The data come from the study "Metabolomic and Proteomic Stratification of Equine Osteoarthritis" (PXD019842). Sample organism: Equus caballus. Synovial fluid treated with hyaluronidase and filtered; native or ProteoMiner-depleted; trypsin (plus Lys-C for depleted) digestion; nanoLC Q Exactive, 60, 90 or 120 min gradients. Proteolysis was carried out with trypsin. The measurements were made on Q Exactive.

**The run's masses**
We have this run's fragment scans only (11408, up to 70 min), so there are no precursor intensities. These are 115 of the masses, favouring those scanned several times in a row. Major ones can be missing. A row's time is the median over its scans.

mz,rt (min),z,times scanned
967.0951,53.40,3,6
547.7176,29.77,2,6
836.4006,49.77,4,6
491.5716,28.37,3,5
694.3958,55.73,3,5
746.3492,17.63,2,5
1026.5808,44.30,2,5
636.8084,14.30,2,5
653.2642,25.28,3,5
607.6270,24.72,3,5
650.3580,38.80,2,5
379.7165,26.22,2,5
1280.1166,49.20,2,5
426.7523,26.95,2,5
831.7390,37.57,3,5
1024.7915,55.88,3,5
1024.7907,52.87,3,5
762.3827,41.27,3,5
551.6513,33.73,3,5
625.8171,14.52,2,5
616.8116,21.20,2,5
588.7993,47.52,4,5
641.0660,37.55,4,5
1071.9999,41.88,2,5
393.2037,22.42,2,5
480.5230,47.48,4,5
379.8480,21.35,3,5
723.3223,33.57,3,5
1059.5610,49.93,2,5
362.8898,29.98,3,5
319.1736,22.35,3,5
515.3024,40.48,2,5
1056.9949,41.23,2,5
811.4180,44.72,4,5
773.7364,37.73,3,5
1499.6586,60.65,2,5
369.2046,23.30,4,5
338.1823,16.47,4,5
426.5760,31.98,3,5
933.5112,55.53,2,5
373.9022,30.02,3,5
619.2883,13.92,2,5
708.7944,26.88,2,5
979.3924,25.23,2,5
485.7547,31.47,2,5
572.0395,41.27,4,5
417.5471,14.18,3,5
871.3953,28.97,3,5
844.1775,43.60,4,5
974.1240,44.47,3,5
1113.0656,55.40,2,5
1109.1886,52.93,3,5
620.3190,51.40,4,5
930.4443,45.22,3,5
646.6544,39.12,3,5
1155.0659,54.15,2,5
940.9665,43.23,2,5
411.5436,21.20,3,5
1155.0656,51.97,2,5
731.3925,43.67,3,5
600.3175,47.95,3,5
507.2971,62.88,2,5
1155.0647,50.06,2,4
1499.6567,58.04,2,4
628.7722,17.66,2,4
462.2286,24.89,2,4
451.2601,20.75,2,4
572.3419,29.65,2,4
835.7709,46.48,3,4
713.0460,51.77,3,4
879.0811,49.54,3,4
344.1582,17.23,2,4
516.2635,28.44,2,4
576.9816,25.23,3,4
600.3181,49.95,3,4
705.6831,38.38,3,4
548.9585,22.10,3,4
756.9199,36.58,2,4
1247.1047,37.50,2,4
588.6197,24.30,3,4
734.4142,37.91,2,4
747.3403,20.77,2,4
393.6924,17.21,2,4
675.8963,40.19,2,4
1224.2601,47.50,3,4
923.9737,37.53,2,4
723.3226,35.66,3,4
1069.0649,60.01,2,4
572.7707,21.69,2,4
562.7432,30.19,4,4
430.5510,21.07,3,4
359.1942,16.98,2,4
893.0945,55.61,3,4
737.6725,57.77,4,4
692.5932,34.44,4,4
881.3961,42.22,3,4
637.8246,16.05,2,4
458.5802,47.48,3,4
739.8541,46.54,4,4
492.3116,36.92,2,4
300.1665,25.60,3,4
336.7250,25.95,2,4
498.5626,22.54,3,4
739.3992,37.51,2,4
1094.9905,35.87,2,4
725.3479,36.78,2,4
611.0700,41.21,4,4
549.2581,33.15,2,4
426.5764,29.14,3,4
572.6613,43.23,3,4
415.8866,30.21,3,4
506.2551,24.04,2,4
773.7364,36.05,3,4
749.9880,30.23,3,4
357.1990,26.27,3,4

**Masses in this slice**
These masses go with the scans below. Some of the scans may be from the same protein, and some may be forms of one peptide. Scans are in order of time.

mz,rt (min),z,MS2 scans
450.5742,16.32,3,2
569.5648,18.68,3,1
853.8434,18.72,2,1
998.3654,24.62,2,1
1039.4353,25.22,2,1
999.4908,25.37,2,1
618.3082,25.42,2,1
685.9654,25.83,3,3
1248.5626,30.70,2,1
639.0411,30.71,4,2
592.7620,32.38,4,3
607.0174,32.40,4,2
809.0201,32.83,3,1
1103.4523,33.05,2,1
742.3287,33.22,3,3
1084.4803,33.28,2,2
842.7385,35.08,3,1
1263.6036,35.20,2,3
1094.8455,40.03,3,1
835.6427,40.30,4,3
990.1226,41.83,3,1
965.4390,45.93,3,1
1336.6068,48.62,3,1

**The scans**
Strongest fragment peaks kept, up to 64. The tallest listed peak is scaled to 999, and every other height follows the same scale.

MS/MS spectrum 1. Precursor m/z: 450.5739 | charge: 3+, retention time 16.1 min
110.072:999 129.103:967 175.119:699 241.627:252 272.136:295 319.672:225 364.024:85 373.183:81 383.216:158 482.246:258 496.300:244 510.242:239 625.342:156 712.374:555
Proposed peptide: RDTHKSEIAHR
P(correct): 99%
Ions assigned:
110.072 999 immonium H
129.103 967 ?
175.119 699 y1
241.627 252 ?
272.136 295 b2
319.672 225 b5++
364.024 85 ?
373.183 81 b3
383.216 158 y3
482.246 258 a4
496.300 244 y4
510.242 239 b4
625.342 156 y5
712.374 555 y6

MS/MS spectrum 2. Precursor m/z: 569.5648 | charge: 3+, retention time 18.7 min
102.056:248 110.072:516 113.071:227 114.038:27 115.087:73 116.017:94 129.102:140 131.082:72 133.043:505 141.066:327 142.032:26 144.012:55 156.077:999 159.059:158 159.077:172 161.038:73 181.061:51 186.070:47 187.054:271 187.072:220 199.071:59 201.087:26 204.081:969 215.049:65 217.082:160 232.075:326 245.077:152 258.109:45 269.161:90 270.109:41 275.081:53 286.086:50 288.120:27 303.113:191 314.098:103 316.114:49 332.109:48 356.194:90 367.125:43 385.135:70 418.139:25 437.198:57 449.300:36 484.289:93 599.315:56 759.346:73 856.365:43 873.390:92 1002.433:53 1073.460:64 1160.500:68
Proposed peptide: C[Carbamidomethyl]AADESAENC[Carbamidomethyl]DKSLH
P(correct): 99%
Ions assigned:
102.056 248 immonium E
110.072 516 immonium H
113.071 227 ?
114.038 27 ?
115.087 73 ?
116.017 94 ?
129.102 140 ?
131.082 72 int(SA-CO)
133.043 505 a1
141.066 327 int(SA-H2O)
142.032 26 ?
144.012 55 ?
156.077 999 y1
159.059 158 ?
159.077 172 int(SA)
161.038 73 ?
181.061 51 ?
186.070 47 ?
187.054 271 ?
187.072 220 int(AD)
199.071 59 int(ES-H2O)
201.087 26 int(AE)
204.081 969 a2
215.049 65 ?
217.082 160 int(ES)
232.075 326 b2
245.077 152 int(DE)
258.109 45 int(AAD)
269.161 90 y2
270.109 41 int(ESA-H2O)
275.081 53 int(NC[Carbamidomethyl])
286.086 50 ?
288.120 27 int(ESA)
303.113 191 b3
314.098 103 int(DES-H2O)
316.114 49 int(ADE)
332.109 48 int(DES)
356.194 90 y3
367.125 43 ?
385.135 70 ?
418.139 25 b4
437.198 57 y7++
449.300 36 ?
484.289 93 y4
599.315 56 y5
759.346 73 y6
856.365 43 y7-NH3
873.390 92 y7
1002.433 53 y8
1073.460 64 y9
1160.500 68 y10

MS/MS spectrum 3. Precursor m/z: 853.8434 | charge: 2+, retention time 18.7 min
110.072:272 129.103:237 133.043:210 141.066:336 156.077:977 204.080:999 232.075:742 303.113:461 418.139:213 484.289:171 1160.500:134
Same neutral mass as scan 2, in a different charge state and at about the same time. Recurring here: that scan's b2, b3, b4, y1, y4 and y10.
Proposed peptide: C[Carbamidomethyl]AADESAENC[Carbamidomethyl]DKSLH
P(correct): 90%
Ions assigned:
110.072 272 immonium H
129.103 237 ?
133.043 210 a1
141.066 336 ?
156.077 977 y1
204.080 999 a2
232.075 742 b2
303.113 461 b3
418.139 213 b4
484.289 171 y4
1160.500 134 y10

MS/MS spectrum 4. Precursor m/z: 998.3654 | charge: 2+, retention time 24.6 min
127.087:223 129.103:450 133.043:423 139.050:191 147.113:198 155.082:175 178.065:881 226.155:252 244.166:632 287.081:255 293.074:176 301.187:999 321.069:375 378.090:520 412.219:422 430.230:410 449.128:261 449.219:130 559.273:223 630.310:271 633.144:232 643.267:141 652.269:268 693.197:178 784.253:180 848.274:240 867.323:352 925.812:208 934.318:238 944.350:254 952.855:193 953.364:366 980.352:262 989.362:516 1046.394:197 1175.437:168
Proposed peptide: C[Carbamidomethyl]C[Carbamidomethyl]GAEDKEAC[Carbamidomethyl]FAEEGPK and a calcium ion in place of two protons (+37.947 Da), position not fixed by the fragments
P(correct): 90%
Ions assigned:
127.087 223 int(GP-CO)
129.103 450 y1-H2O
133.043 423 a1
139.050 191 ?
147.113 198 y1
155.082 175 int(GP)
178.065 881 ?
226.155 252 y2-H2O
244.166 632 y2
287.081 255 ?
293.074 176 a2
301.187 999 y3
321.069 375 b2
378.090 520 b3
412.219 422 y4-H2O
430.230 410 y4
449.128 261 b4
449.219 130 ?
559.273 223 y5
630.310 271 y6
633.144 232 ?
643.267 141 y11-H2O++
652.269 268 y11++
693.197 178 b6
784.253 180 ?
848.274 240 b14++
867.323 352 ?
925.812 208 ?
934.318 238 ?
944.350 254 ?
952.855 193 ?
953.364 366 ?
980.352 262 ?
989.362 516 p-H2O++
1046.394 197 ?
1175.437 168 y10

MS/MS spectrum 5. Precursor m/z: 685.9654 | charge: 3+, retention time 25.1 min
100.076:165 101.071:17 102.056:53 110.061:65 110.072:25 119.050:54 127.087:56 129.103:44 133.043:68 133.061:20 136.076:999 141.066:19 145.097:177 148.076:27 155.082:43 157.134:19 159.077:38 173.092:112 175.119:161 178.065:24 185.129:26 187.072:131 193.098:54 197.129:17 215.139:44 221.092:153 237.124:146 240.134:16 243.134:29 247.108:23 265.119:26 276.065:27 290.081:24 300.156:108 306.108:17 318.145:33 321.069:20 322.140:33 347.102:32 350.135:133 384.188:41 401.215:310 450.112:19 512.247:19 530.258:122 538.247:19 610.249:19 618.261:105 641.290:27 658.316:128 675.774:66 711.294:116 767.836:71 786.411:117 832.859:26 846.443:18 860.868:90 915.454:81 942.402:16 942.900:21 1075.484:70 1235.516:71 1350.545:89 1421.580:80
Proposed peptide: ATYGELADC[Carbamidomethyl]C[Carbamidomethyl]EKQEPER
P(correct): 99%
Ions assigned:
100.076 165 ?
101.071 17 immonium Q
102.056 53 immonium E
110.061 65 ?
110.072 25 ?
119.050 54 ?
127.087 56 ?
129.103 44 ?
133.043 68 immonium C(cam)
133.061 20 ?
136.076 999 immonium Y
141.066 19 ?
145.097 177 a2
148.076 27 ?
155.082 43 b2-H2O
157.134 19 int(LA-CO)
159.077 38 int(GE-CO)
173.092 112 b2
175.119 161 y1
178.065 24 ?
185.129 26 int(LA)
187.072 131 int(GE)
193.098 54 int(YG-CO)
197.129 17 ?
215.139 44 int(EL-CO)
221.092 153 int(YG)
237.124 146 int(TY-CO)
240.134 16 ?
243.134 29 int(EL)
247.108 23 int(TY-H2O)
265.119 26 int(TY)
276.065 27 int(DC[Carbamidomethyl])
290.081 24 int(C[Carbamidomethyl]E)
300.156 108 int(GEL)
306.108 17 ?
318.145 33 b3-H2O
321.069 20 int(C[Carbamidomethyl]C[Carbamidomethyl])
322.140 33 int(TYG)
347.102 32 int(ADC[Carbamidomethyl])
350.135 133 int(YGE)
384.188 41 y3-NH3
401.215 310 y3
450.112 19 int(C[Carbamidomethyl]C[Carbamidomethyl]E)
512.247 19 y4-H2O
530.258 122 y4
538.247 19 y8++
610.249 19 ?
618.261 105 y9++
641.290 27 y5-NH3
658.316 128 y5
675.774 66 y10++
711.294 116 y11++
767.836 71 y12++
786.411 117 y6
832.859 26 ?
846.443 18 ?
860.868 90 y14++
915.454 81 y7
942.402 16 y15++
942.900 21 y15++ isotope
1075.484 70 y8
1235.516 71 y9
1350.545 89 y10
1421.580 80 y11

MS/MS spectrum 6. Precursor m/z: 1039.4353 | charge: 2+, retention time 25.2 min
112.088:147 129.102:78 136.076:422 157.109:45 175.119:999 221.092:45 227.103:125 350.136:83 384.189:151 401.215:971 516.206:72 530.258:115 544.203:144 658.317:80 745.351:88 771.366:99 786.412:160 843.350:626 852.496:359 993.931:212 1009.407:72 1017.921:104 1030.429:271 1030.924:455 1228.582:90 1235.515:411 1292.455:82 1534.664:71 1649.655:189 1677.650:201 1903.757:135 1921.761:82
Proposed peptide: ATYGELADC[Carbamidomethyl]C[Carbamidomethyl]EKQEPER and a sodium ion in place of a proton (+21.982 Da), position not fixed by the fragments
P(correct): 40%
Ions assigned:
112.088 147 immonium R-NH3
129.102 78 ?
136.076 422 immonium Y
157.109 45 y1-H2O
175.119 999 y1
221.092 45 int(YG)
227.103 125 int(EP)
350.136 83 ?
384.189 151 y3-NH3
401.215 971 y3
516.206 72 a5
530.258 115 y4
544.203 144 b5
658.317 80 y5
745.351 88 ?
771.366 99 ?
786.412 160 y6
843.350 626 b8
852.496 359 ?
993.931 212 ?
1009.407 72 ?
1017.921 104 ?
1030.429 271 p-H2O++
1030.924 455 p-NH3++
1228.582 90 ?
1235.515 411 y9
1292.455 82 b11
1534.664 71 y12
1649.655 189 a14
1677.650 201 b14
1903.757 135 b16
1921.761 82 ?

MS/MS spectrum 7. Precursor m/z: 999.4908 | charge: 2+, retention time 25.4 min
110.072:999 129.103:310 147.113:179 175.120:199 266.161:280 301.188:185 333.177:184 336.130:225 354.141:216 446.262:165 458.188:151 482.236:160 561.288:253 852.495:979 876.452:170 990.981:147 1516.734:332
Proposed peptide: DTHKSEIAHRFN[Deamidated]DLGEK
P(correct): 90%
Ions assigned:
110.072 999 immonium H
129.103 310 y1-H2O
147.113 179 y1
175.120 199 ?
266.161 280 int(HK)
301.188 185 ?
333.177 184 y3
336.130 225 b3-H2O
354.141 216 b3
446.262 165 y4
458.188 151 ?
482.236 160 b4
561.288 253 y5
852.495 979 ?
876.452 170 ?
990.981 147 p-NH3++
1516.734 332 y13

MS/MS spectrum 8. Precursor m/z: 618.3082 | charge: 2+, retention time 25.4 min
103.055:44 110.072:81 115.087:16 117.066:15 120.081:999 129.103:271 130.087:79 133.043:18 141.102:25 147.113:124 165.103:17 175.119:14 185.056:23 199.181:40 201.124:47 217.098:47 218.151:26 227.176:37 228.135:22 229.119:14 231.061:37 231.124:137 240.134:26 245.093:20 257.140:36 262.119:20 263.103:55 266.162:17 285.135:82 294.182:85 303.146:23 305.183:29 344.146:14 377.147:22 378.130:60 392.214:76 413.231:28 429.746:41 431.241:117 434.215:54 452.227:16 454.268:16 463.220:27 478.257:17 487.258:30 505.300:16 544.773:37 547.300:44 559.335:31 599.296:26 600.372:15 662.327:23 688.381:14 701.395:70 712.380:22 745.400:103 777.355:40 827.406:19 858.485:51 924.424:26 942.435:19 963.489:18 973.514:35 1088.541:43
Proposed peptide: FN[Deamidated]DLGEKHFK
P(correct): 99%
Ions assigned:
103.055 44 ?
110.072 81 immonium H
115.087 16 ?
117.066 15 ?
120.081 999 immonium F
129.103 271 y1-H2O
130.087 79 y1-NH3
133.043 18 ?
141.102 25 ?
147.113 124 y1
165.103 17 ?
175.119 14 ?
185.056 23 ?
199.181 40 ?
201.124 47 int(DL-CO)
217.098 47 ?
218.151 26 ?
227.176 37 ?
228.135 22 ?
229.119 14 int(DL)
231.061 37 int(N[Deamidated]D)
231.124 137 ?
240.134 26 ?
245.093 20 b2-H2O
257.140 36 int(HF-CO)
262.119 20 ?
263.103 55 b2
266.162 17 int(KH)
285.135 82 int(HF)
294.182 85 y2
303.146 23 ?
305.183 29 ?
344.146 14 int(N[Deamidated]DL)
377.147 22 ?
378.130 60 b3
392.214 76 ?
413.231 28 y3-H2O
429.746 41 y7++
431.241 117 y3
434.215 54 ?
452.227 16 int(GEKH)
454.268 16 ?
463.220 27 ?
478.257 17 y8-H2O++
487.258 30 y8++
505.300 16 ?
544.773 37 y9++
547.300 44 ?
559.335 31 y4
599.296 26 ?
600.372 15 ?
662.327 23 ?
688.381 14 y5
701.395 70 ?
712.380 22 ?
745.400 103 y6
777.355 40 ?
827.406 19 ?
858.485 51 y7
924.424 26 b8-H2O
942.435 19 b8
963.489 18 ?
973.514 35 y8
1088.541 43 y9

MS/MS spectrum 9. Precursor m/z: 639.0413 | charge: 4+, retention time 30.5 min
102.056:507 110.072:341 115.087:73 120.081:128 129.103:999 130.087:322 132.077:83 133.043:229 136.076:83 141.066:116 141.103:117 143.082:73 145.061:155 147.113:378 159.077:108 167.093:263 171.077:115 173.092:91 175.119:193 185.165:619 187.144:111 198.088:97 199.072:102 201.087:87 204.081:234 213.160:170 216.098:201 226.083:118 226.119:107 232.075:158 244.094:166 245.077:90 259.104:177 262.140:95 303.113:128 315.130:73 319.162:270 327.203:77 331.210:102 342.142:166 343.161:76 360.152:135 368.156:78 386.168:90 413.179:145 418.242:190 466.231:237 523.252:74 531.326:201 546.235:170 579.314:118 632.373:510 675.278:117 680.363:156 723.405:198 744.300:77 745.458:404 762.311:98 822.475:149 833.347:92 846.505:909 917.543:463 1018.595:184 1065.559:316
Proposed peptide: KC[Carbamidomethyl]AADESAENC[Carbamidomethyl]DKSLH[Carbamidomethyl]TLFGDK
P(correct): 20%
Alternatives: KC[Carbamidomethyl]AADESAENC[Carbamidomethyl]DK[Carbamidomethyl]SLHTLFGDK 10%; KC[Carbamidomethyl]AADESAE[Carbamidomethyl]NC[Carbamidomethyl]DKSLHTLFGDK 5%
Positional isomers that this scan does not fully resolve.
Ions assigned (first sequence):
102.056 507 immonium E
110.072 341 immonium H
115.087 73 ?
120.081 128 immonium F
129.103 999 y1-H2O
130.087 322 y1-NH3
132.077 83 ?
133.043 229 immonium C(cam)
136.076 83 ?
141.066 116 ?
141.103 117 ?
143.082 73 ?
145.061 155 ?
147.113 378 y1
159.077 108 ?
167.093 263 ?
171.077 115 ?
173.092 91 ?
175.119 193 ?
185.165 619 ?
187.144 111 ?
198.088 97 ?
199.072 102 ?
201.087 87 ?
204.081 234 ?
213.160 170 ?
216.098 201 ?
226.083 118 ?
226.119 107 ?
232.075 158 ?
244.094 166 ?
245.077 90 ?
259.104 177 ?
262.140 95 y2
303.113 128 int(C[Carbamidomethyl]AA)
315.130 73 int(AEN)
319.162 270 y3
327.203 77 ?
331.210 102 ?
342.142 166 ?
343.161 76 ?
360.152 135 ?
368.156 78 ?
386.168 90 ?
413.179 145 ?
418.242 190 ?
466.231 237 y4
523.252 74 ?
531.326 201 ?
546.235 170 b5
579.314 118 y5
632.373 510 ?
675.278 117 b6
680.363 156 y6
723.405 198 ?
744.300 77 b7-H2O
745.458 404 ?
762.311 98 b7
822.475 149 ?
833.347 92 b8
846.505 909 ?
917.543 463 ?
1018.595 184 ?
1065.559 316 ?

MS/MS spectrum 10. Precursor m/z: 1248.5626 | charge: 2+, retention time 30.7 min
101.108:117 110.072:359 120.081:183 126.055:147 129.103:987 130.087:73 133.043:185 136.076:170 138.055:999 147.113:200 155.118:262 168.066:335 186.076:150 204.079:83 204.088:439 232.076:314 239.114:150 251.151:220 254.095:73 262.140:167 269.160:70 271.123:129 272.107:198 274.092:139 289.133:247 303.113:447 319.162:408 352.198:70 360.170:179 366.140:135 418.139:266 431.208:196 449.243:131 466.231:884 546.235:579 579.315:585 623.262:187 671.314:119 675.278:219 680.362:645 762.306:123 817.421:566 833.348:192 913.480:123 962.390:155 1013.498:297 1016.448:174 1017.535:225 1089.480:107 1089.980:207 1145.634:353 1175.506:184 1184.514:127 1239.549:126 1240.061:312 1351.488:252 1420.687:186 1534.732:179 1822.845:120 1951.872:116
Proposed peptide: KC[Carbamidomethyl]AADESAENC[Carbamidomethyl]DKSLHTLFGDK
P(correct): 99%
Ions assigned:
101.108 117 a1
110.072 359 immonium H
120.081 183 immonium F
126.055 147 ?
129.103 987 y1-H2O
130.087 73 y1-NH3
133.043 185 immonium C(cam)
136.076 170 ?
138.055 999 ?
147.113 200 y1
155.118 262 ?
168.066 335 ?
186.076 150 ?
204.079 83 int(C[Carbamidomethyl]A-CO)
204.088 439 ?
232.076 314 int(C[Carbamidomethyl]A)
239.114 150 int(HT)
251.151 220 int(LH)
254.095 73 ?
262.140 167 y2
269.160 70 ?
271.123 129 b2-H2O
272.107 198 b2-NH3
274.092 139 ?
289.133 247 b2
303.113 447 int(C[Carbamidomethyl]AA)
319.162 408 y3
352.198 70 int(LHT)
360.170 179 b3
366.140 135 ?
418.139 266 int(C[Carbamidomethyl]AAD)
431.208 196 b4
449.243 131 ?
466.231 884 y4
546.235 579 b5
579.315 585 y5
623.262 187 ?
671.314 119 ?
675.278 219 b6
680.362 645 y6
762.306 123 b7
817.421 566 y7
833.348 192 b8
913.480 123 y8-NH3
962.390 155 b9
1013.498 297 ?
1016.448 174 ?
1017.535 225 y9
1089.480 107 b19++
1089.980 207 b19++ isotope
1145.634 353 y10
1175.506 184 b21++
1184.514 127 y21++
1239.549 126 p-H2O++
1240.061 312 p-H2O++ isotope
1351.488 252 b12
1420.687 186 y12
1534.732 179 y13
1822.845 120 ?
1951.872 116 ?

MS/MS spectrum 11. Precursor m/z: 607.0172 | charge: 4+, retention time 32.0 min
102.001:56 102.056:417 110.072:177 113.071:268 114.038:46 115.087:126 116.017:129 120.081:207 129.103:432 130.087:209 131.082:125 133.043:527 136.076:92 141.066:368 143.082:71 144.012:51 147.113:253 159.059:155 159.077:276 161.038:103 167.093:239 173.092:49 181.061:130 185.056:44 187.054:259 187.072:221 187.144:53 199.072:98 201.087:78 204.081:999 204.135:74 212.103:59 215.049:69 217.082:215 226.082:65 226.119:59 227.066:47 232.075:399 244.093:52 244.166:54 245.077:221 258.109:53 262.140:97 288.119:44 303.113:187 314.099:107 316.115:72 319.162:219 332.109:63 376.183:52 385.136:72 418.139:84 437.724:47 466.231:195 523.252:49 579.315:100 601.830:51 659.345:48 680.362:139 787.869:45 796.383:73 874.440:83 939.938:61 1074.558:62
Relative to scan 10, the neutral mass is about 71.07 Da lighter. Shared peaks include scan 10's y1, y2, y3, y4, y5 and y6. Shifted by that mass: scan 10's y10 to 1074.56 (y9 here).
Proposed peptide: C[Carbamidomethyl]AADESAENC[Carbamidomethyl]DKSLH[Carbamidomethyl]TLFGDK
P(correct): 90%
Ions assigned:
102.001 56 ?
102.056 417 immonium E
110.072 177 immonium H
113.071 268 ?
114.038 46 ?
115.087 126 int(AA-CO)
116.017 129 ?
120.081 207 immonium F
129.103 432 y1-H2O
130.087 209 y1-NH3
131.082 125 int(SA-CO)
133.043 527 a1
136.076 92 ?
141.066 368 int(SA-H2O)
143.082 71 int(AA)
144.012 51 ?
147.113 253 y1
159.059 155 ?
159.077 276 int(SA)
161.038 103 ?
167.093 239 ?
173.092 49 int(AE-CO)
181.061 130 ?
185.056 44 ?
187.054 259 ?
187.072 221 int(AD)
187.144 53 ?
199.072 98 int(ES-H2O)
201.087 78 int(AE)
204.081 999 a2
204.135 74 ?
212.103 59 ?
215.049 69 ?
217.082 215 int(ES)
226.082 65 int(EN-H2O)
226.119 59 ?
227.066 47 int(DE-H2O)
232.075 399 b2
244.093 52 int(EN)
244.166 54 ?
245.077 221 int(DE)
258.109 53 int(AAD)
262.140 97 y2
288.119 44 int(ESA)
303.113 187 b3
314.099 107 int(DES-H2O)
316.115 72 int(ADE)
319.162 219 y3
332.109 63 int(DES)
376.183 52 ?
385.136 72 ?
418.139 84 b4
437.724 47 y7++
466.231 195 y4
523.252 49 ?
579.315 100 y5
601.830 51 y10++
659.345 48 y11++
680.362 139 y6
787.869 45 y13-NH3++
796.383 73 y13++
874.440 83 y7
939.938 61 y16++
1074.558 62 y9

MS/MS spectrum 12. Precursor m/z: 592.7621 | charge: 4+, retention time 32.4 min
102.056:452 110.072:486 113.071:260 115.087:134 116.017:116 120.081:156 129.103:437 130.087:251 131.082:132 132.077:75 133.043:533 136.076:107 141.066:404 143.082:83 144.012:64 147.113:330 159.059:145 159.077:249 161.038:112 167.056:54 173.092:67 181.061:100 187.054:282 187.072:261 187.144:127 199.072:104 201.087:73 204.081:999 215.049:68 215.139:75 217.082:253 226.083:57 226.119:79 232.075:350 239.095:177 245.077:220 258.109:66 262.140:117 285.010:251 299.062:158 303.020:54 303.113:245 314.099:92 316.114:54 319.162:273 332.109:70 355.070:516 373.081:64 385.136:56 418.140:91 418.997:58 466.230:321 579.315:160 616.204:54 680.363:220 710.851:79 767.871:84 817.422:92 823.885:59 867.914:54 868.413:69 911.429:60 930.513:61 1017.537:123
Compared with scan 11, this peptide measures about 57.02 Da lighter. Shared peaks include that scan's b3, b4, y1, y2, y3, y4, y5 and y6. Moved by the same mass, divided by the ion's charge: scan 11's y7 to 817.42, y9 to 1017.54, y13++ to 767.87, y16++ to 911.43.
Proposed peptide: C[Carbamidomethyl]AADESAENC[Carbamidomethyl]DKSLHTLFGDK
P(correct): 99%
Ions assigned:
102.056 452 immonium E
110.072 486 immonium H
113.071 260 ?
115.087 134 int(AA-CO)
116.017 116 ?
120.081 156 immonium F
129.103 437 y1-H2O
130.087 251 y1-NH3
131.082 132 int(SA-CO)
132.077 75 ?
133.043 533 a1
136.076 107 ?
141.066 404 int(SA-H2O)
143.082 83 int(AA)
144.012 64 ?
147.113 330 y1
159.059 145 ?
159.077 249 int(SA)
161.038 112 ?
167.056 54 ?
173.092 67 int(AE-CO)
181.061 100 ?
187.054 282 ?
187.072 261 int(AD)
187.144 127 int(TL-CO)
199.072 104 int(ES-H2O)
201.087 73 int(AE)
204.081 999 a2
215.049 68 ?
215.139 75 int(TL)
217.082 253 int(ES)
226.083 57 ?
226.119 79 ?
232.075 350 b2
239.095 177 ?
245.077 220 int(DE)
258.109 66 int(AAD)
262.140 117 y2
285.010 251 ?
299.062 158 ?
303.020 54 ?
303.113 245 b3
314.099 92 int(DES-H2O)
316.114 54 int(ADE)
319.162 273 y3
332.109 70 int(DES)
355.070 516 ?
373.081 64 ?
385.136 56 ?
418.140 91 b4
418.997 58 ?
466.230 321 y4
579.315 160 y5
616.204 54 b6-H2O
680.363 220 y6
710.851 79 y12++
767.871 84 y13++
817.422 92 y7
823.885 59 y14-NH3++
867.914 54 y15++
868.413 69 y15++ isotope
911.429 60 y16++
930.513 61 y8
1017.537 123 y9

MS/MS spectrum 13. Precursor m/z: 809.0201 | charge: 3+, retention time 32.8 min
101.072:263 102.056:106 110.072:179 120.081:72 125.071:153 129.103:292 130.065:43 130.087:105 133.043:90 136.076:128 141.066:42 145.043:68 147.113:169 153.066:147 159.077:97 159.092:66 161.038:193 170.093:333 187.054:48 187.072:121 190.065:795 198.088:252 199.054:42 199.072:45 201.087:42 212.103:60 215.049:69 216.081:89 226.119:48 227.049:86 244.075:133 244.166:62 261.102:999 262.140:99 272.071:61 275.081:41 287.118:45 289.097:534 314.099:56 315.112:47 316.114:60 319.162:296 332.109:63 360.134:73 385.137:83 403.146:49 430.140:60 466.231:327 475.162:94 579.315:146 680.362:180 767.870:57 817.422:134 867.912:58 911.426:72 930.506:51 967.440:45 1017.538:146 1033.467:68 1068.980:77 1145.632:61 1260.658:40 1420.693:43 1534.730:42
Same neutral mass as scan 11, at another charge. A modification may sit on another residue here, which would move the fragments between the two sites. The peaks in common include that scan's y1, y2, y3, y4, y5 and y6.
Proposed peptide: [Carbamidomethyl]-C[Carbamidomethyl]AADESAENC[Carbamidomethyl]DKSLHTLFGDK
P(correct): 65%
Ions assigned:
101.072 263 ?
102.056 106 immonium E
110.072 179 immonium H
120.081 72 immonium F
125.071 153 ?
129.103 292 y1-H2O
130.065 43 ?
130.087 105 y1-NH3
133.043 90 immonium C(cam)
136.076 128 ?
141.066 42 int(SA-H2O)
145.043 68 ?
147.113 169 y1
153.066 147 ?
159.077 97 int(SA)
159.092 66 ?
161.038 193 ?
170.093 333 ?
187.054 48 ?
187.072 121 int(AD)
190.065 795 a1
198.088 252 ?
199.054 42 ?
199.072 45 ?
201.087 42 int(AE)
212.103 60 ?
215.049 69 ?
216.081 89 ?
226.119 48 ?
227.049 86 ?
244.075 133 ?
244.166 62 ?
261.102 999 a2
262.140 99 y2
272.071 61 ?
275.081 41 int(NC[Carbamidomethyl])
287.118 45 ?
289.097 534 b2
314.099 56 int(DES-H2O)
315.112 47 ?
316.114 60 int(ADE)
319.162 296 y3
332.109 63 int(DES)
360.134 73 b3
385.137 83 ?
403.146 49 int(ADES)
430.140 60 ?
466.231 327 y4
475.162 94 b4
579.315 146 y5
680.362 180 y6
767.870 57 y13++
817.422 134 y7
867.912 58 y15++
911.426 72 y16++
930.506 51 y8
967.440 45 y17-NH3++
1017.538 146 y9
1033.467 68 y18++
1068.980 77 y19++
1145.632 61 y10
1260.658 40 y11
1420.693 43 y12
1534.730 42 y13

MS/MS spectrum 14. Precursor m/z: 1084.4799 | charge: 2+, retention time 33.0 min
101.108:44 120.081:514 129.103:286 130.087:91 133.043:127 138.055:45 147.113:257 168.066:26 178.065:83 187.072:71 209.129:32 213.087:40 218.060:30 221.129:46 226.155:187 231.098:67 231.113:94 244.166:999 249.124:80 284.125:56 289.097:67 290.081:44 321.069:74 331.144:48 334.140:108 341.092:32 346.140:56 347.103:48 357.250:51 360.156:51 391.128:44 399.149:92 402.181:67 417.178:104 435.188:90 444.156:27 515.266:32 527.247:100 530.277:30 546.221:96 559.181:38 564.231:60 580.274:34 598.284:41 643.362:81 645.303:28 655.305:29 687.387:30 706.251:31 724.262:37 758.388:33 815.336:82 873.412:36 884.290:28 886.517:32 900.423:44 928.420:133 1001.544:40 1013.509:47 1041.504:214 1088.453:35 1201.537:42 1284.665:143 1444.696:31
Proposed peptide: ADFTEC[Carbamidomethyl]C[Carbamidomethyl]PADDKAGC[Carbamidomethyl]LIPK
P(correct): 99%
Ions assigned:
101.108 44 immonium K
120.081 514 immonium F
129.103 286 y1-H2O
130.087 91 y1-NH3
133.043 127 immonium C(cam)
138.055 45 ?
147.113 257 y1
168.066 26 ?
178.065 83 ?
187.072 71 b2
209.129 32 ?
213.087 40 int(TE-H2O)
218.060 30 int(GC[Carbamidomethyl])
221.129 46 int(FT-CO)
226.155 187 y2-H2O
231.098 67 int(TE)
231.113 94 int(FT-H2O)
244.166 999 y2
249.124 80 int(FT)
284.125 56 int(PAD)
289.097 67 int(AGC[Carbamidomethyl])
290.081 44 int(EC[Carbamidomethyl])
321.069 74 int(C[Carbamidomethyl]C[Carbamidomethyl])
331.144 48 int(GC[Carbamidomethyl]L)
334.140 108 b3
341.092 32 ?
346.140 56 ?
347.103 48 ?
357.250 51 y3
360.156 51 ?
391.128 44 int(TEC[Carbamidomethyl])
399.149 92 int(PADD)
402.181 67 int(AGC[Carbamidomethyl]L)
417.178 104 b4-H2O
435.188 90 b4
444.156 27 int(C[Carbamidomethyl]PAD)
515.266 32 ?
527.247 100 int(PADDK)
530.277 30 ?
546.221 96 b5-H2O
559.181 38 ?
564.231 60 b5
580.274 34 ?
598.284 41 int(PADDKA)
643.362 81 ?
645.303 28 ?
655.305 29 ?
687.387 30 y6
706.251 31 b6-H2O
724.262 37 b6
758.388 33 ?
815.336 82 ?
873.412 36 ?
884.290 28 b7
886.517 32 y8
900.423 44 ?
928.420 133 ?
1001.544 40 y9
1013.509 47 ?
1041.504 214 ?
1088.453 35 ?
1201.537 42 ?
1284.665 143 y12
1444.696 31 y13

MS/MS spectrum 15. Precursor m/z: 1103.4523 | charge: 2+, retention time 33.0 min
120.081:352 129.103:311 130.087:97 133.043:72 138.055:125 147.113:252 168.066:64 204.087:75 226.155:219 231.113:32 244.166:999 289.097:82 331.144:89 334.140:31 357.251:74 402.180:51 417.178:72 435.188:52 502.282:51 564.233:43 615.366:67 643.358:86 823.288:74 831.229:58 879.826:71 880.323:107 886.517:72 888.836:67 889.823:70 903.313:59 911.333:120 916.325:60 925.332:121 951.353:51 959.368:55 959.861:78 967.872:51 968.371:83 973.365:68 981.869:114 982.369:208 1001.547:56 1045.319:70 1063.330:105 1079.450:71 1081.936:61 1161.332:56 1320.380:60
Proposed peptide: ADFTEC[Carbamidomethyl]C[Carbamidomethyl]PADDKAGC[Carbamidomethyl]LIPK with a calcium ion in place of two protons (+37.947 Da); the site is not settled
P(correct): 40%
Ions assigned:
120.081 352 immonium F
129.103 311 y1-H2O
130.087 97 y1-NH3
133.043 72 immonium C(cam)
138.055 125 ?
147.113 252 y1
168.066 64 ?
204.087 75 ?
226.155 219 y2-H2O
231.113 32 ?
244.166 999 y2
289.097 82 int(AGC[Carbamidomethyl])
331.144 89 int(GC[Carbamidomethyl]L)
334.140 31 b3
357.251 74 y3
402.180 51 int(AGC[Carbamidomethyl]L)
417.178 72 b4-H2O
435.188 52 b4
502.282 51 ?
564.233 43 b5
615.366 67 ?
643.358 86 ?
823.288 74 ?
831.229 58 ?
879.826 71 ?
880.323 107 ?
886.517 72 y8
888.836 67 ?
889.823 70 ?
903.313 59 ?
911.333 120 ?
916.325 60 b16-H2O++
925.332 121 b16++
951.353 51 ?
959.368 55 ?
959.861 78 ?
967.872 51 ?
968.371 83 ?
973.365 68 b17-NH3++
981.869 114 b17++
982.369 208 b17++ isotope
1001.547 56 y9
1045.319 70 ?
1063.330 105 ?
1079.450 71 ?
1081.936 61 ?
1161.332 56 ?
1320.380 60 b11

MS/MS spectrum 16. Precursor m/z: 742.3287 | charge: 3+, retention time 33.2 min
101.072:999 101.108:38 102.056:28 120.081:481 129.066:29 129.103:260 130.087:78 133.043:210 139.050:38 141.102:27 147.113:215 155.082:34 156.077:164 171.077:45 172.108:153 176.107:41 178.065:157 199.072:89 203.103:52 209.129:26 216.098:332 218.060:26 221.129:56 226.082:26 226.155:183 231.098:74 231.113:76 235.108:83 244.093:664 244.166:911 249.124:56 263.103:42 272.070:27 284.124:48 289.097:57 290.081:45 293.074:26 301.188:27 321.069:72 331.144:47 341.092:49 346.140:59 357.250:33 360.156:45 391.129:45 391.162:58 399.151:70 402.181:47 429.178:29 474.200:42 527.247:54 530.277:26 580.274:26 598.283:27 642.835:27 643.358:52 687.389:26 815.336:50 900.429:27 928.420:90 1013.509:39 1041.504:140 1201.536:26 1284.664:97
Proposed peptide: [Carbamidomethyl]-ADFTEC[Carbamidomethyl]C[Carbamidomethyl]PADDKAGC[Carbamidomethyl]LIPK
P(correct): 40%
Ions assigned:
101.072 999 a1
101.108 38 immonium K
102.056 28 immonium E
120.081 481 immonium F
129.066 29 b1
129.103 260 y1-H2O
130.087 78 y1-NH3
133.043 210 immonium C(cam)
139.050 38 ?
141.102 27 ?
147.113 215 y1
155.082 34 ?
156.077 164 ?
171.077 45 ?
172.108 153 ?
176.107 41 ?
178.065 157 ?
199.072 89 ?
203.103 52 int(TE-CO)
209.129 26 ?
216.098 332 a2
218.060 26 int(GC[Carbamidomethyl])
221.129 56 int(FT-CO)
226.082 26 b2-H2O
226.155 183 y2-H2O
231.098 74 int(TE)
231.113 76 int(FT-H2O)
235.108 83 int(DF-CO)
244.093 664 b2
244.166 911 y2
249.124 56 int(FT)
263.103 42 int(DF)
272.070 27 int(EC[Carbamidomethyl]-H2O)
284.124 48 int(PAD)
289.097 57 int(AGC[Carbamidomethyl])
290.081 45 int(EC[Carbamidomethyl])
293.074 26 int(C[Carbamidomethyl]C[Carbamidomethyl]-CO)
301.188 27 ?
321.069 72 int(C[Carbamidomethyl]C[Carbamidomethyl])
331.144 47 int(GC[Carbamidomethyl]L)
341.092 49 ?
346.140 59 ?
357.250 33 y3
360.156 45 ?
391.129 45 int(TEC[Carbamidomethyl])
391.162 58 b3
399.151 70 int(PADD)
402.181 47 int(AGC[Carbamidomethyl]L)
429.178 29 ?
474.200 42 b4-H2O
527.247 54 int(PADDK)
530.277 26 ?
580.274 26 ?
598.283 27 int(PADDKA)
642.835 27 y12++
643.358 52 ?
687.389 26 y6
815.336 50 ?
900.429 27 ?
928.420 90 ?
1013.509 39 ?
1041.504 140 ?
1201.536 26 ?
1284.664 97 y12

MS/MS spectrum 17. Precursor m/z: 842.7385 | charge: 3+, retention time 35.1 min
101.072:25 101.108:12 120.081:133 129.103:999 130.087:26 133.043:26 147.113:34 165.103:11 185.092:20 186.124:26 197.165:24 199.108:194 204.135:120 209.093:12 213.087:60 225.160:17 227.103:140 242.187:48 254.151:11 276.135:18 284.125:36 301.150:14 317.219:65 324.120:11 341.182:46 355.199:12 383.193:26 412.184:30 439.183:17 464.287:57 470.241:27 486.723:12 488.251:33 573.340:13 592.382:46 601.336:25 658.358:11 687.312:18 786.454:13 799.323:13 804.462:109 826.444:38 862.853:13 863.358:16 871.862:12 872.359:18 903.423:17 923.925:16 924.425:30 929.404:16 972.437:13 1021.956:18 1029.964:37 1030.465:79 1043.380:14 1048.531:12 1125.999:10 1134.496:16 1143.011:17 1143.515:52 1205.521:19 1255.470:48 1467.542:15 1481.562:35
Proposed peptide: LKPEPDAQC[Carbamidomethyl]AAFQEDPDKFLGK plus a sodium ion in place of a proton (+21.982 Da), site not determined
P(correct): 40%
Ions assigned:
101.072 25 immonium Q
101.108 12 immonium K
120.081 133 immonium F
129.103 999 y1-H2O
130.087 26 y1-NH3
133.043 26 immonium C(cam)
147.113 34 y1
165.103 11 ?
185.092 20 ?
186.124 26 y2-H2O
197.165 24 ?
199.108 194 ?
204.135 120 y2
209.093 12 ?
213.087 60 ?
225.160 17 b2-NH3
227.103 140 ?
242.187 48 b2
254.151 11 ?
276.135 18 ?
284.125 36 int(PDA)
301.150 14 ?
317.219 65 y3
324.120 11 ?
341.182 46 int(PDK)
355.199 12 int(KPE)
383.193 26 ?
412.184 30 int(PDAQ)
439.183 17 int(PEPD)
464.287 57 y4
470.241 27 ?
486.723 12 ?
488.251 33 int(PDKF)
573.340 13 ?
592.382 46 y5
601.336 25 int(PDKFL)
658.358 11 int(PDKFLG)
687.312 18 ?
786.454 13 y7-H2O
799.323 13 ?
804.462 109 y7
826.444 38 ?
862.853 13 ?
863.358 16 ?
871.862 12 ?
872.359 18 ?
903.423 17 ?
923.925 16 y16++
924.425 30 y16++ isotope
929.404 16 ?
972.437 13 y17-H2O++
1021.956 18 ?
1029.964 37 y18++
1030.465 79 y18++ isotope
1043.380 14 ?
1048.531 12 ?
1125.999 10 ?
1134.496 16 y20-NH3++
1143.011 17 y20++
1143.515 52 ?
1205.521 19 ?
1255.470 48 ?
1467.542 15 ?
1481.562 35 ?

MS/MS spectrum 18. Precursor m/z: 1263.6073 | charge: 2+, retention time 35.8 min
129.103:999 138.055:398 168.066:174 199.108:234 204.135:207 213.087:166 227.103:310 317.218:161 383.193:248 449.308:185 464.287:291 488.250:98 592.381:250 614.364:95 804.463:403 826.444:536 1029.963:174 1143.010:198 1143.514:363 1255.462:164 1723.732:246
Proposed peptide: LKPEPDAQC[Carbamidomethyl]AAFQEDPDKFLGK with a sodium ion in place of a proton (+21.982 Da) (unlocalised)
P(correct): 40%
Ions assigned:
129.103 999 y1-H2O
138.055 398 ?
168.066 174 ?
199.108 234 ?
204.135 207 y2
213.087 166 ?
227.103 310 ?
317.218 161 y3
383.193 248 ?
449.308 185 ?
464.287 291 y4
488.250 98 ?
592.381 250 y5
614.364 95 ?
804.463 403 ?
826.444 536 y7
1029.963 174 y18++
1143.010 198 y20++
1143.514 363 y20++ isotope
1255.462 164 ?
1723.732 246 ?

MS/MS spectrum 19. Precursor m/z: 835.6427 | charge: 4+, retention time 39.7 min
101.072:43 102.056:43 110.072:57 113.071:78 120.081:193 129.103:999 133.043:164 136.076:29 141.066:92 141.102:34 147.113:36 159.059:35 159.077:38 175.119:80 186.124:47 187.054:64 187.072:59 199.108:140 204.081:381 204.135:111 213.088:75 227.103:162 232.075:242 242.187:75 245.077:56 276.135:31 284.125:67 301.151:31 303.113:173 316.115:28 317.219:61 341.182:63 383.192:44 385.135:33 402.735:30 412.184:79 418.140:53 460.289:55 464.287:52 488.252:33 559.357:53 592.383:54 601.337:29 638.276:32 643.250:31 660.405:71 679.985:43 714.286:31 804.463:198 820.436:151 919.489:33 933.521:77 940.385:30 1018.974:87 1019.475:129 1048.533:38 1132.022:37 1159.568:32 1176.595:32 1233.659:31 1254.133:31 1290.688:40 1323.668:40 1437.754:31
Proposed peptide: C[Carbamidomethyl]AADESAENC[Carbamidomethyl]DKSLHTLFGDK[Carbamidomethyl]LC[Carbamidomethyl]TVATLR
P(correct): 25%
Alternatives: C[Carbamidomethyl]AADESAENC[Carbamidomethyl]DKSLHTLFGD[Carbamidomethyl]KLC[Carbamidomethyl]TVATLR 10%
Positional isomers that this scan does not fully resolve.
Ions assigned (first sequence):
101.072 43 ?
102.056 43 immonium E
110.072 57 immonium H
113.071 78 ?
120.081 193 immonium F
129.103 999 ?
133.043 164 a1
136.076 29 ?
141.066 92 ?
141.102 34 ?
147.113 36 ?
159.059 35 ?
159.077 38 ?
175.119 80 y1
186.124 47 y3-H2O++
187.054 64 ?
187.072 59 ?
199.108 140 ?
204.081 381 a2
204.135 111 ?
213.088 75 ?
227.103 162 ?
232.075 242 b2
242.187 75 ?
245.077 56 ?
276.135 31 ?
284.125 67 ?
301.151 31 ?
303.113 173 b3
316.115 28 int(ADE)
317.219 61 ?
341.182 63 ?
383.192 44 ?
385.135 33 ?
402.735 30 ?
412.184 79 ?
418.140 53 b4
460.289 55 y4
464.287 52 ?
488.252 33 ?
559.357 53 y5
592.383 54 ?
601.337 29 ?
638.276 32 ?
643.250 31 ?
660.405 71 y6
679.985 43 ?
714.286 31 ?
804.463 198 ?
820.436 151 y7
919.489 33 ?
933.521 77 y8
940.385 30 ?
1018.974 87 ?
1019.475 129 ?
1048.533 38 ?
1132.022 37 ?
1159.568 32 ?
1176.595 32 ?
1233.659 31 y10
1254.133 31 ?
1290.688 40 y11
1323.668 40 ?
1437.754 31 y12

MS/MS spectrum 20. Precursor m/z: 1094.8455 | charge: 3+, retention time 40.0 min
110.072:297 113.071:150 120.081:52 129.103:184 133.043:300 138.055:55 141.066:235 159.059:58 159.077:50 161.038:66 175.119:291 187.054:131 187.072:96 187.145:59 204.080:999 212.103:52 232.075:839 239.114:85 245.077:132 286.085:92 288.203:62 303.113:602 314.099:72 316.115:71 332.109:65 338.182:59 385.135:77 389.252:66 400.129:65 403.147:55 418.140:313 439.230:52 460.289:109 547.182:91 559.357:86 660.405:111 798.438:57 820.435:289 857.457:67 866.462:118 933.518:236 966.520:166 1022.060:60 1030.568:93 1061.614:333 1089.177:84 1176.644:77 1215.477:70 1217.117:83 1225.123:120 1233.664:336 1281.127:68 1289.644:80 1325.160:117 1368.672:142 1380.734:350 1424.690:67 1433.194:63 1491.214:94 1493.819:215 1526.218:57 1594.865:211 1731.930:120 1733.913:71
Relative to scan 11, this peptide measures about 857.47 Da heavier. Shared peaks include scan 11's b2, b3 and b4. Moved by the same mass, divided by the ion's charge: scan 11's y3 to 1176.64 (y10 here), y7 to 1731.93 (y15 here), y7++ to 866.46 (y15++ here), y10++ to 1030.57 (y18++ here), y13++ to 1225.12 (y21++ here).
Proposed peptide: C[Carbamidomethyl]AADESAENC[Carbamidomethyl]DKSLHTLFGDKLC[Carbamidomethyl]TVATLR
P(correct): 99%
Ions assigned:
110.072 297 immonium H
113.071 150 ?
120.081 52 immonium F
129.103 184 ?
133.043 300 a1
138.055 55 ?
141.066 235 int(SA-H2O)
159.059 58 ?
159.077 50 int(SA)
161.038 66 ?
175.119 291 y1
187.054 131 ?
187.072 96 int(AD)
187.145 59 ?
204.080 999 a2
212.103 52 ?
232.075 839 b2
239.114 85 int(HT)
245.077 132 int(DE)
286.085 92 ?
288.203 62 y2
303.113 602 b3
314.099 72 int(DES-H2O)
316.115 71 int(ADE)
332.109 65 int(DES)
338.182 59 int(SLH)
385.135 77 ?
389.252 66 y3
400.129 65 b4-H2O
403.147 55 int(ADES)
418.140 313 b4
439.230 52 int(SLHT)
460.289 109 y4
547.182 91 b5
559.357 86 y5
660.405 111 y6
798.438 57 ?
820.435 289 y7
857.457 67 y15-H2O++
866.462 118 y15++
933.518 236 y8
966.520 166 y17++
1022.060 60 y18-NH3++
1030.568 93 y18++
1061.614 333 y9
1089.177 84 p-NH3+++
1176.644 77 y10
1215.477 70 ?
1217.117 83 ?
1225.123 120 y21++
1233.664 336 y11
1281.127 68 y22-NH3++
1289.644 80 y22++
1325.160 117 y23++
1368.672 142 y24++
1380.734 350 y12
1424.690 67 y25-NH3++
1433.194 63 y25++
1491.214 94 ?
1493.819 215 y13
1526.218 57 y27++
1594.865 211 y14
1731.930 120 y15
1733.913 71 ?

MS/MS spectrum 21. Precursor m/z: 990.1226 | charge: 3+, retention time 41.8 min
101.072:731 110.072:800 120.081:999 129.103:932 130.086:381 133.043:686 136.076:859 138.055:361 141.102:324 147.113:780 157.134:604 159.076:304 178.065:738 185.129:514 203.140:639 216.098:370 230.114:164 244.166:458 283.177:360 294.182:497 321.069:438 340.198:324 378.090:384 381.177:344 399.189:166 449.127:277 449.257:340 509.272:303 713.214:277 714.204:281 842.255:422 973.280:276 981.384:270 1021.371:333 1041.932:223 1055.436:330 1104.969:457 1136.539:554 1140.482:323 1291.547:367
Proposed peptide: C[Carbamidomethyl]C[Carbamidomethyl]GAEDKEAC[Carbamidomethyl]FAEEGPK[Carbamidomethyl]LVASSQLALA
P(correct): 15%
Alternatives: C[Carbamidomethyl]C[Carbamidomethyl]GAEDKEAC[Carbamidomethyl]FAE[Carbamidomethyl]EGPKLVASSQLALA 10%; C[Carbamidomethyl]C[Carbamidomethyl]GAEDKEAC[Carbamidomethyl]FAEE[Carbamidomethyl]GPKLVASSQLALA 10%
Positional isomers that this scan does not fully resolve.
Ions assigned (first sequence):
101.072 731 immonium Q
110.072 800 ?
120.081 999 immonium F
129.103 932 ?
130.086 381 ?
133.043 686 a1
136.076 859 ?
138.055 361 ?
141.102 324 ?
147.113 780 ?
157.134 604 ?
159.076 304 ?
178.065 738 ?
185.129 514 y2-H2O
203.140 639 y2
216.098 370 ?
230.114 164 ?
244.166 458 ?
283.177 360 ?
294.182 497 ?
321.069 438 b2
340.198 324 int(GPK[Carbamidomethyl])
378.090 384 b3
381.177 344 ?
399.189 166 ?
449.127 277 b4
449.257 340 ?
509.272 303 ?
713.214 277 ?
714.204 281 ?
842.255 422 ?
973.280 276 ?
981.384 270 ?
1021.371 333 b9
1041.932 223 ?
1055.436 330 b18++
1104.969 457 b19++
1136.539 554 ?
1140.482 323 b20++
1291.547 367 b23++

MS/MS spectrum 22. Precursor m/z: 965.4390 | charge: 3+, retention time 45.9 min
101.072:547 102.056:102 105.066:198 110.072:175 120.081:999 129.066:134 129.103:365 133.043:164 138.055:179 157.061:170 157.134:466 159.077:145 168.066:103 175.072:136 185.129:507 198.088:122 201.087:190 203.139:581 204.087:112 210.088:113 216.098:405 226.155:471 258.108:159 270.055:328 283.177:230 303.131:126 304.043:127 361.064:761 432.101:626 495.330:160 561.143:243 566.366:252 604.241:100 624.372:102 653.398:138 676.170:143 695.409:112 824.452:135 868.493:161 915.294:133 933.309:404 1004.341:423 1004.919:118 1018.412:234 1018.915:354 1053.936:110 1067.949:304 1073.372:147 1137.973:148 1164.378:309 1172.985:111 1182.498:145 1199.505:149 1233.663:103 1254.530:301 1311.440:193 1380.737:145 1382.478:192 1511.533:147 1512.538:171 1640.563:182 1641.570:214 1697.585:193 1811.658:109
Proposed peptide: C[Pyro-carbamidomethyl]C[Carbamidomethyl]GAEDKEAC[Carbamidomethyl]FAEEGPKLVASSQLALA
P(correct): 90%
Ions assigned:
101.072 547 immonium Q
102.056 102 immonium E
105.066 198 ?
110.072 175 ?
120.081 999 immonium F
129.066 134 int(GA)
129.103 365 ?
133.043 164 immonium C(cam)
138.055 179 ?
157.061 170 int(SS-H2O)
157.134 466 ?
159.077 145 int(AS)
168.066 103 ?
175.072 136 int(SS)
185.129 507 y2-H2O
198.088 122 int(SQ-H2O)
201.087 190 int(AE)
203.139 581 y2
204.087 112 ?
210.088 113 ?
216.098 405 int(SQ)
226.155 471 int(PK)
258.108 159 int(GAE)
270.055 328 ?
283.177 230 int(GPK)
303.131 126 int(SSQ)
304.043 127 b2
361.064 761 b3
432.101 626 b4
495.330 160 ?
561.143 243 b5
566.366 252 ?
604.241 100 ?
624.372 102 ?
653.398 138 ?
676.170 143 b6
695.409 112 ?
824.452 135 ?
868.493 161 ?
915.294 133 b8-H2O
933.309 404 b8
1004.341 423 b9
1004.919 118 ?
1018.412 234 b18++
1018.915 354 b18++ isotope
1053.936 110 ?
1067.949 304 b19++
1073.372 147 ?
1137.973 148 b21-H2O++
1164.378 309 b10
1172.985 111 ?
1182.498 145 ?
1199.505 149 ?
1233.663 103 ?
1254.530 301 b23++
1311.440 193 b11
1380.737 145 ?
1382.478 192 b12
1511.533 147 b13
1512.538 171 b13 isotope
1640.563 182 b14
1641.570 214 b14 isotope
1697.585 193 b15
1811.658 109 ?

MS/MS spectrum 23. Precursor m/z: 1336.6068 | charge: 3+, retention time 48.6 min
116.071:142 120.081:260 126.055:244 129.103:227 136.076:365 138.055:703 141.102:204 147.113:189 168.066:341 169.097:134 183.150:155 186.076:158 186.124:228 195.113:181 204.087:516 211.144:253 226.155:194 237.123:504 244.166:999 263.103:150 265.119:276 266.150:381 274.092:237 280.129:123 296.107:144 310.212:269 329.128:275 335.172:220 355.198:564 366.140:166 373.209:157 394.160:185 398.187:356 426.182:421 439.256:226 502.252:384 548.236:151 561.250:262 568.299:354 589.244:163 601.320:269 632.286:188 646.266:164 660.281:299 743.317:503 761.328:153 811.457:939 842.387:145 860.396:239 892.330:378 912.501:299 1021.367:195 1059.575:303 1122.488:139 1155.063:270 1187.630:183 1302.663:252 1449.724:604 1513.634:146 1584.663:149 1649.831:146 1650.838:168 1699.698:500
Proposed peptide: TYEATLEK[Carbamidomethyl]C[Carbamidomethyl]C[Carbamidomethyl]AEADPPAC[Carbamidomethyl]YATVFDQFTPLVEEPK
P(correct): 30%
Alternatives: TYEATLEKC[Carbamidomethyl]C[Carbamidomethyl]AE[Carbamidomethyl]ADPPAC[Carbamidomethyl]YATVFDQFTPLVEEPK 20%; TYEATLE[Carbamidomethyl]KC[Carbamidomethyl]C[Carbamidomethyl]AEADPPAC[Carbamidomethyl]YATVFDQFTPLVEEPK 20%
Positional isomers that this scan does not fully resolve.
Ions assigned (first sequence):
116.071 142 ?
120.081 260 immonium F
126.055 244 ?
129.103 227 y1-H2O
136.076 365 immonium Y
138.055 703 ?
141.102 204 int(PA-CO)
147.113 189 y1
168.066 341 ?
169.097 134 int(PA)
183.150 155 int(PL-CO)
186.076 158 ?
186.124 228 ?
195.113 181 int(PP)
204.087 516 ?
211.144 253 int(PL)
226.155 194 y2-H2O
237.123 504 a2
244.166 999 y2
263.103 150 int(FD)
265.119 276 b2
266.150 381 int(PPA)
274.092 237 ?
280.129 123 ?
296.107 144 ?
310.212 269 int(PLV)
329.128 275 int(PAC[Carbamidomethyl])
335.172 220 ?
355.198 564 y3-H2O
366.140 166 ?
373.209 157 y3
394.160 185 b3
398.187 356 ?
426.182 421 int(PPAC[Carbamidomethyl])
439.256 226 int(PLVE)
502.252 384 y4
548.236 151 b5-H2O
561.250 262 ?
568.299 354 int(PLVEE)
589.244 163 int(PPAC[Carbamidomethyl]Y)
601.320 269 y5
632.286 188 ?
646.266 164 ?
660.281 299 int(PPAC[Carbamidomethyl]YA)
743.317 503 ?
761.328 153 ?
811.457 939 y7
842.387 145 ?
860.396 239 ?
892.330 378 ?
912.501 299 y8
1021.367 195 ?
1059.575 303 y9
1122.488 139 ?
1155.063 270 y20++
1187.630 183 y10
1302.663 252 y11
1449.724 604 y12
1513.634 146 b12
1584.663 149 b13
1649.831 146 y14
1650.838 168 y14 isotope
1699.698 500 b14

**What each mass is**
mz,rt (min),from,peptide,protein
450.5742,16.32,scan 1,RDTHKSEIAHR,ALB
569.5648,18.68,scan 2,C[Carbamidomethyl]AADESAENC[Carbamidomethyl]DKSLH,ALB
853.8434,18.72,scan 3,C[Carbamidomethyl]AADESAENC[Carbamidomethyl]DKSLH,ALB
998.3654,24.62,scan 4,"C[Carbamidomethyl]C[Carbamidomethyl]GAEDKEAC[Carbamidomethyl]FAEEGPK and a calcium ion in place of two protons (+37.947 Da), position not fixed by the fragments",a variant or close relative of ALB
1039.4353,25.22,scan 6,ATYGELADC[Carbamidomethyl]C[Carbamidomethyl]EKQEPER with a sodium ion in place of a proton (+21.982 Da); the site is not settled (only a guess),"ALB, if the peptide is right"
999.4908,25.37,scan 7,DTHKSEIAHRFN[Deamidated]DLGEK,ALB
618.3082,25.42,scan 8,FN[Deamidated]DLGEKHFK,ALB
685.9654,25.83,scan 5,ATYGELADC[Carbamidomethyl]C[Carbamidomethyl]EKQEPER,ALB
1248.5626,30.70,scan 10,KC[Carbamidomethyl]AADESAENC[Carbamidomethyl]DKSLHTLFGDK,ALB
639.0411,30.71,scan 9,KC[Carbamidomethyl]AADESAENC[Carbamidomethyl]DKSLH[Carbamidomethyl]TLFGDK (only a guess),"ALB, if the peptide is right"
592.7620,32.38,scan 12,C[Carbamidomethyl]AADESAENC[Carbamidomethyl]DKSLHTLFGDK,ALB
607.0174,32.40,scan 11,C[Carbamidomethyl]AADESAENC[Carbamidomethyl]DKSLH[Carbamidomethyl]TLFGDK,ALB
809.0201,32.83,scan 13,[Carbamidomethyl]-C[Carbamidomethyl]AADESAENC[Carbamidomethyl]DKSLHTLFGDK (uncertain),"ALB, if the peptide is right"
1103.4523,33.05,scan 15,ADFTEC[Carbamidomethyl]C[Carbamidomethyl]PADDKAGC[Carbamidomethyl]LIPK + a calcium ion in place of two protons (+37.947 Da) (site open) (only a guess),"a variant or close relative of ALB, if the peptide is right"
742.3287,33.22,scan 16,[Carbamidomethyl]-ADFTEC[Carbamidomethyl]C[Carbamidomethyl]PADDKAGC[Carbamidomethyl]LIPK (only a guess),"a variant or close relative of ALB, if the peptide is right"
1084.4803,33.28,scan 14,ADFTEC[Carbamidomethyl]C[Carbamidomethyl]PADDKAGC[Carbamidomethyl]LIPK,a variant or close relative of ALB
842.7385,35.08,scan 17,LKPEPDAQC[Carbamidomethyl]AAFQEDPDKFLGK with a sodium ion in place of a proton (+21.982 Da); the site is not settled (only a guess),"ALB, if the peptide is right"
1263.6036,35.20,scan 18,"LKPEPDAQC[Carbamidomethyl]AAFQEDPDKFLGK plus a sodium ion in place of a proton (+21.982 Da), site not determined (only a guess)","ALB, if the peptide is right"
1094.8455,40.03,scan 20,C[Carbamidomethyl]AADESAENC[Carbamidomethyl]DKSLHTLFGDKLC[Carbamidomethyl]TVATLR,ALB
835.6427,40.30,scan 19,C[Carbamidomethyl]AADESAENC[Carbamidomethyl]DKSLHTLFGDK[Carbamidomethyl]LC[Carbamidomethyl]TVATLR (only a guess),"ALB, if the peptide is right"
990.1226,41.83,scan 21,C[Carbamidomethyl]C[Carbamidomethyl]GAEDKEAC[Carbamidomethyl]FAEEGPK[Carbamidomethyl]LVASSQLALA (only a guess),"a variant or close relative of ALB, if the peptide is right"
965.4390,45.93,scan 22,C[Pyro-carbamidomethyl]C[Carbamidomethyl]GAEDKEAC[Carbamidomethyl]FAEEGPKLVASSQLALA,a variant or close relative of ALB
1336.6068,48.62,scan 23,TYEATLEK[Carbamidomethyl]C[Carbamidomethyl]C[Carbamidomethyl]AEADPPAC[Carbamidomethyl]YATVFDQFTPLVEEPK (only a guess),"a variant or close relative of ALB, if the peptide is right"

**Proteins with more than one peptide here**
- Scans 1, 2, 3, 4, 5, 7, 8, 10, 11, 12, 14, 20 and 22: 11 peptides of Albumin (ALB, P35747) or of its close relatives. Scans 6, 9, 13, 15, 16, 17, 18, 19, 21 and 23 may belong here too.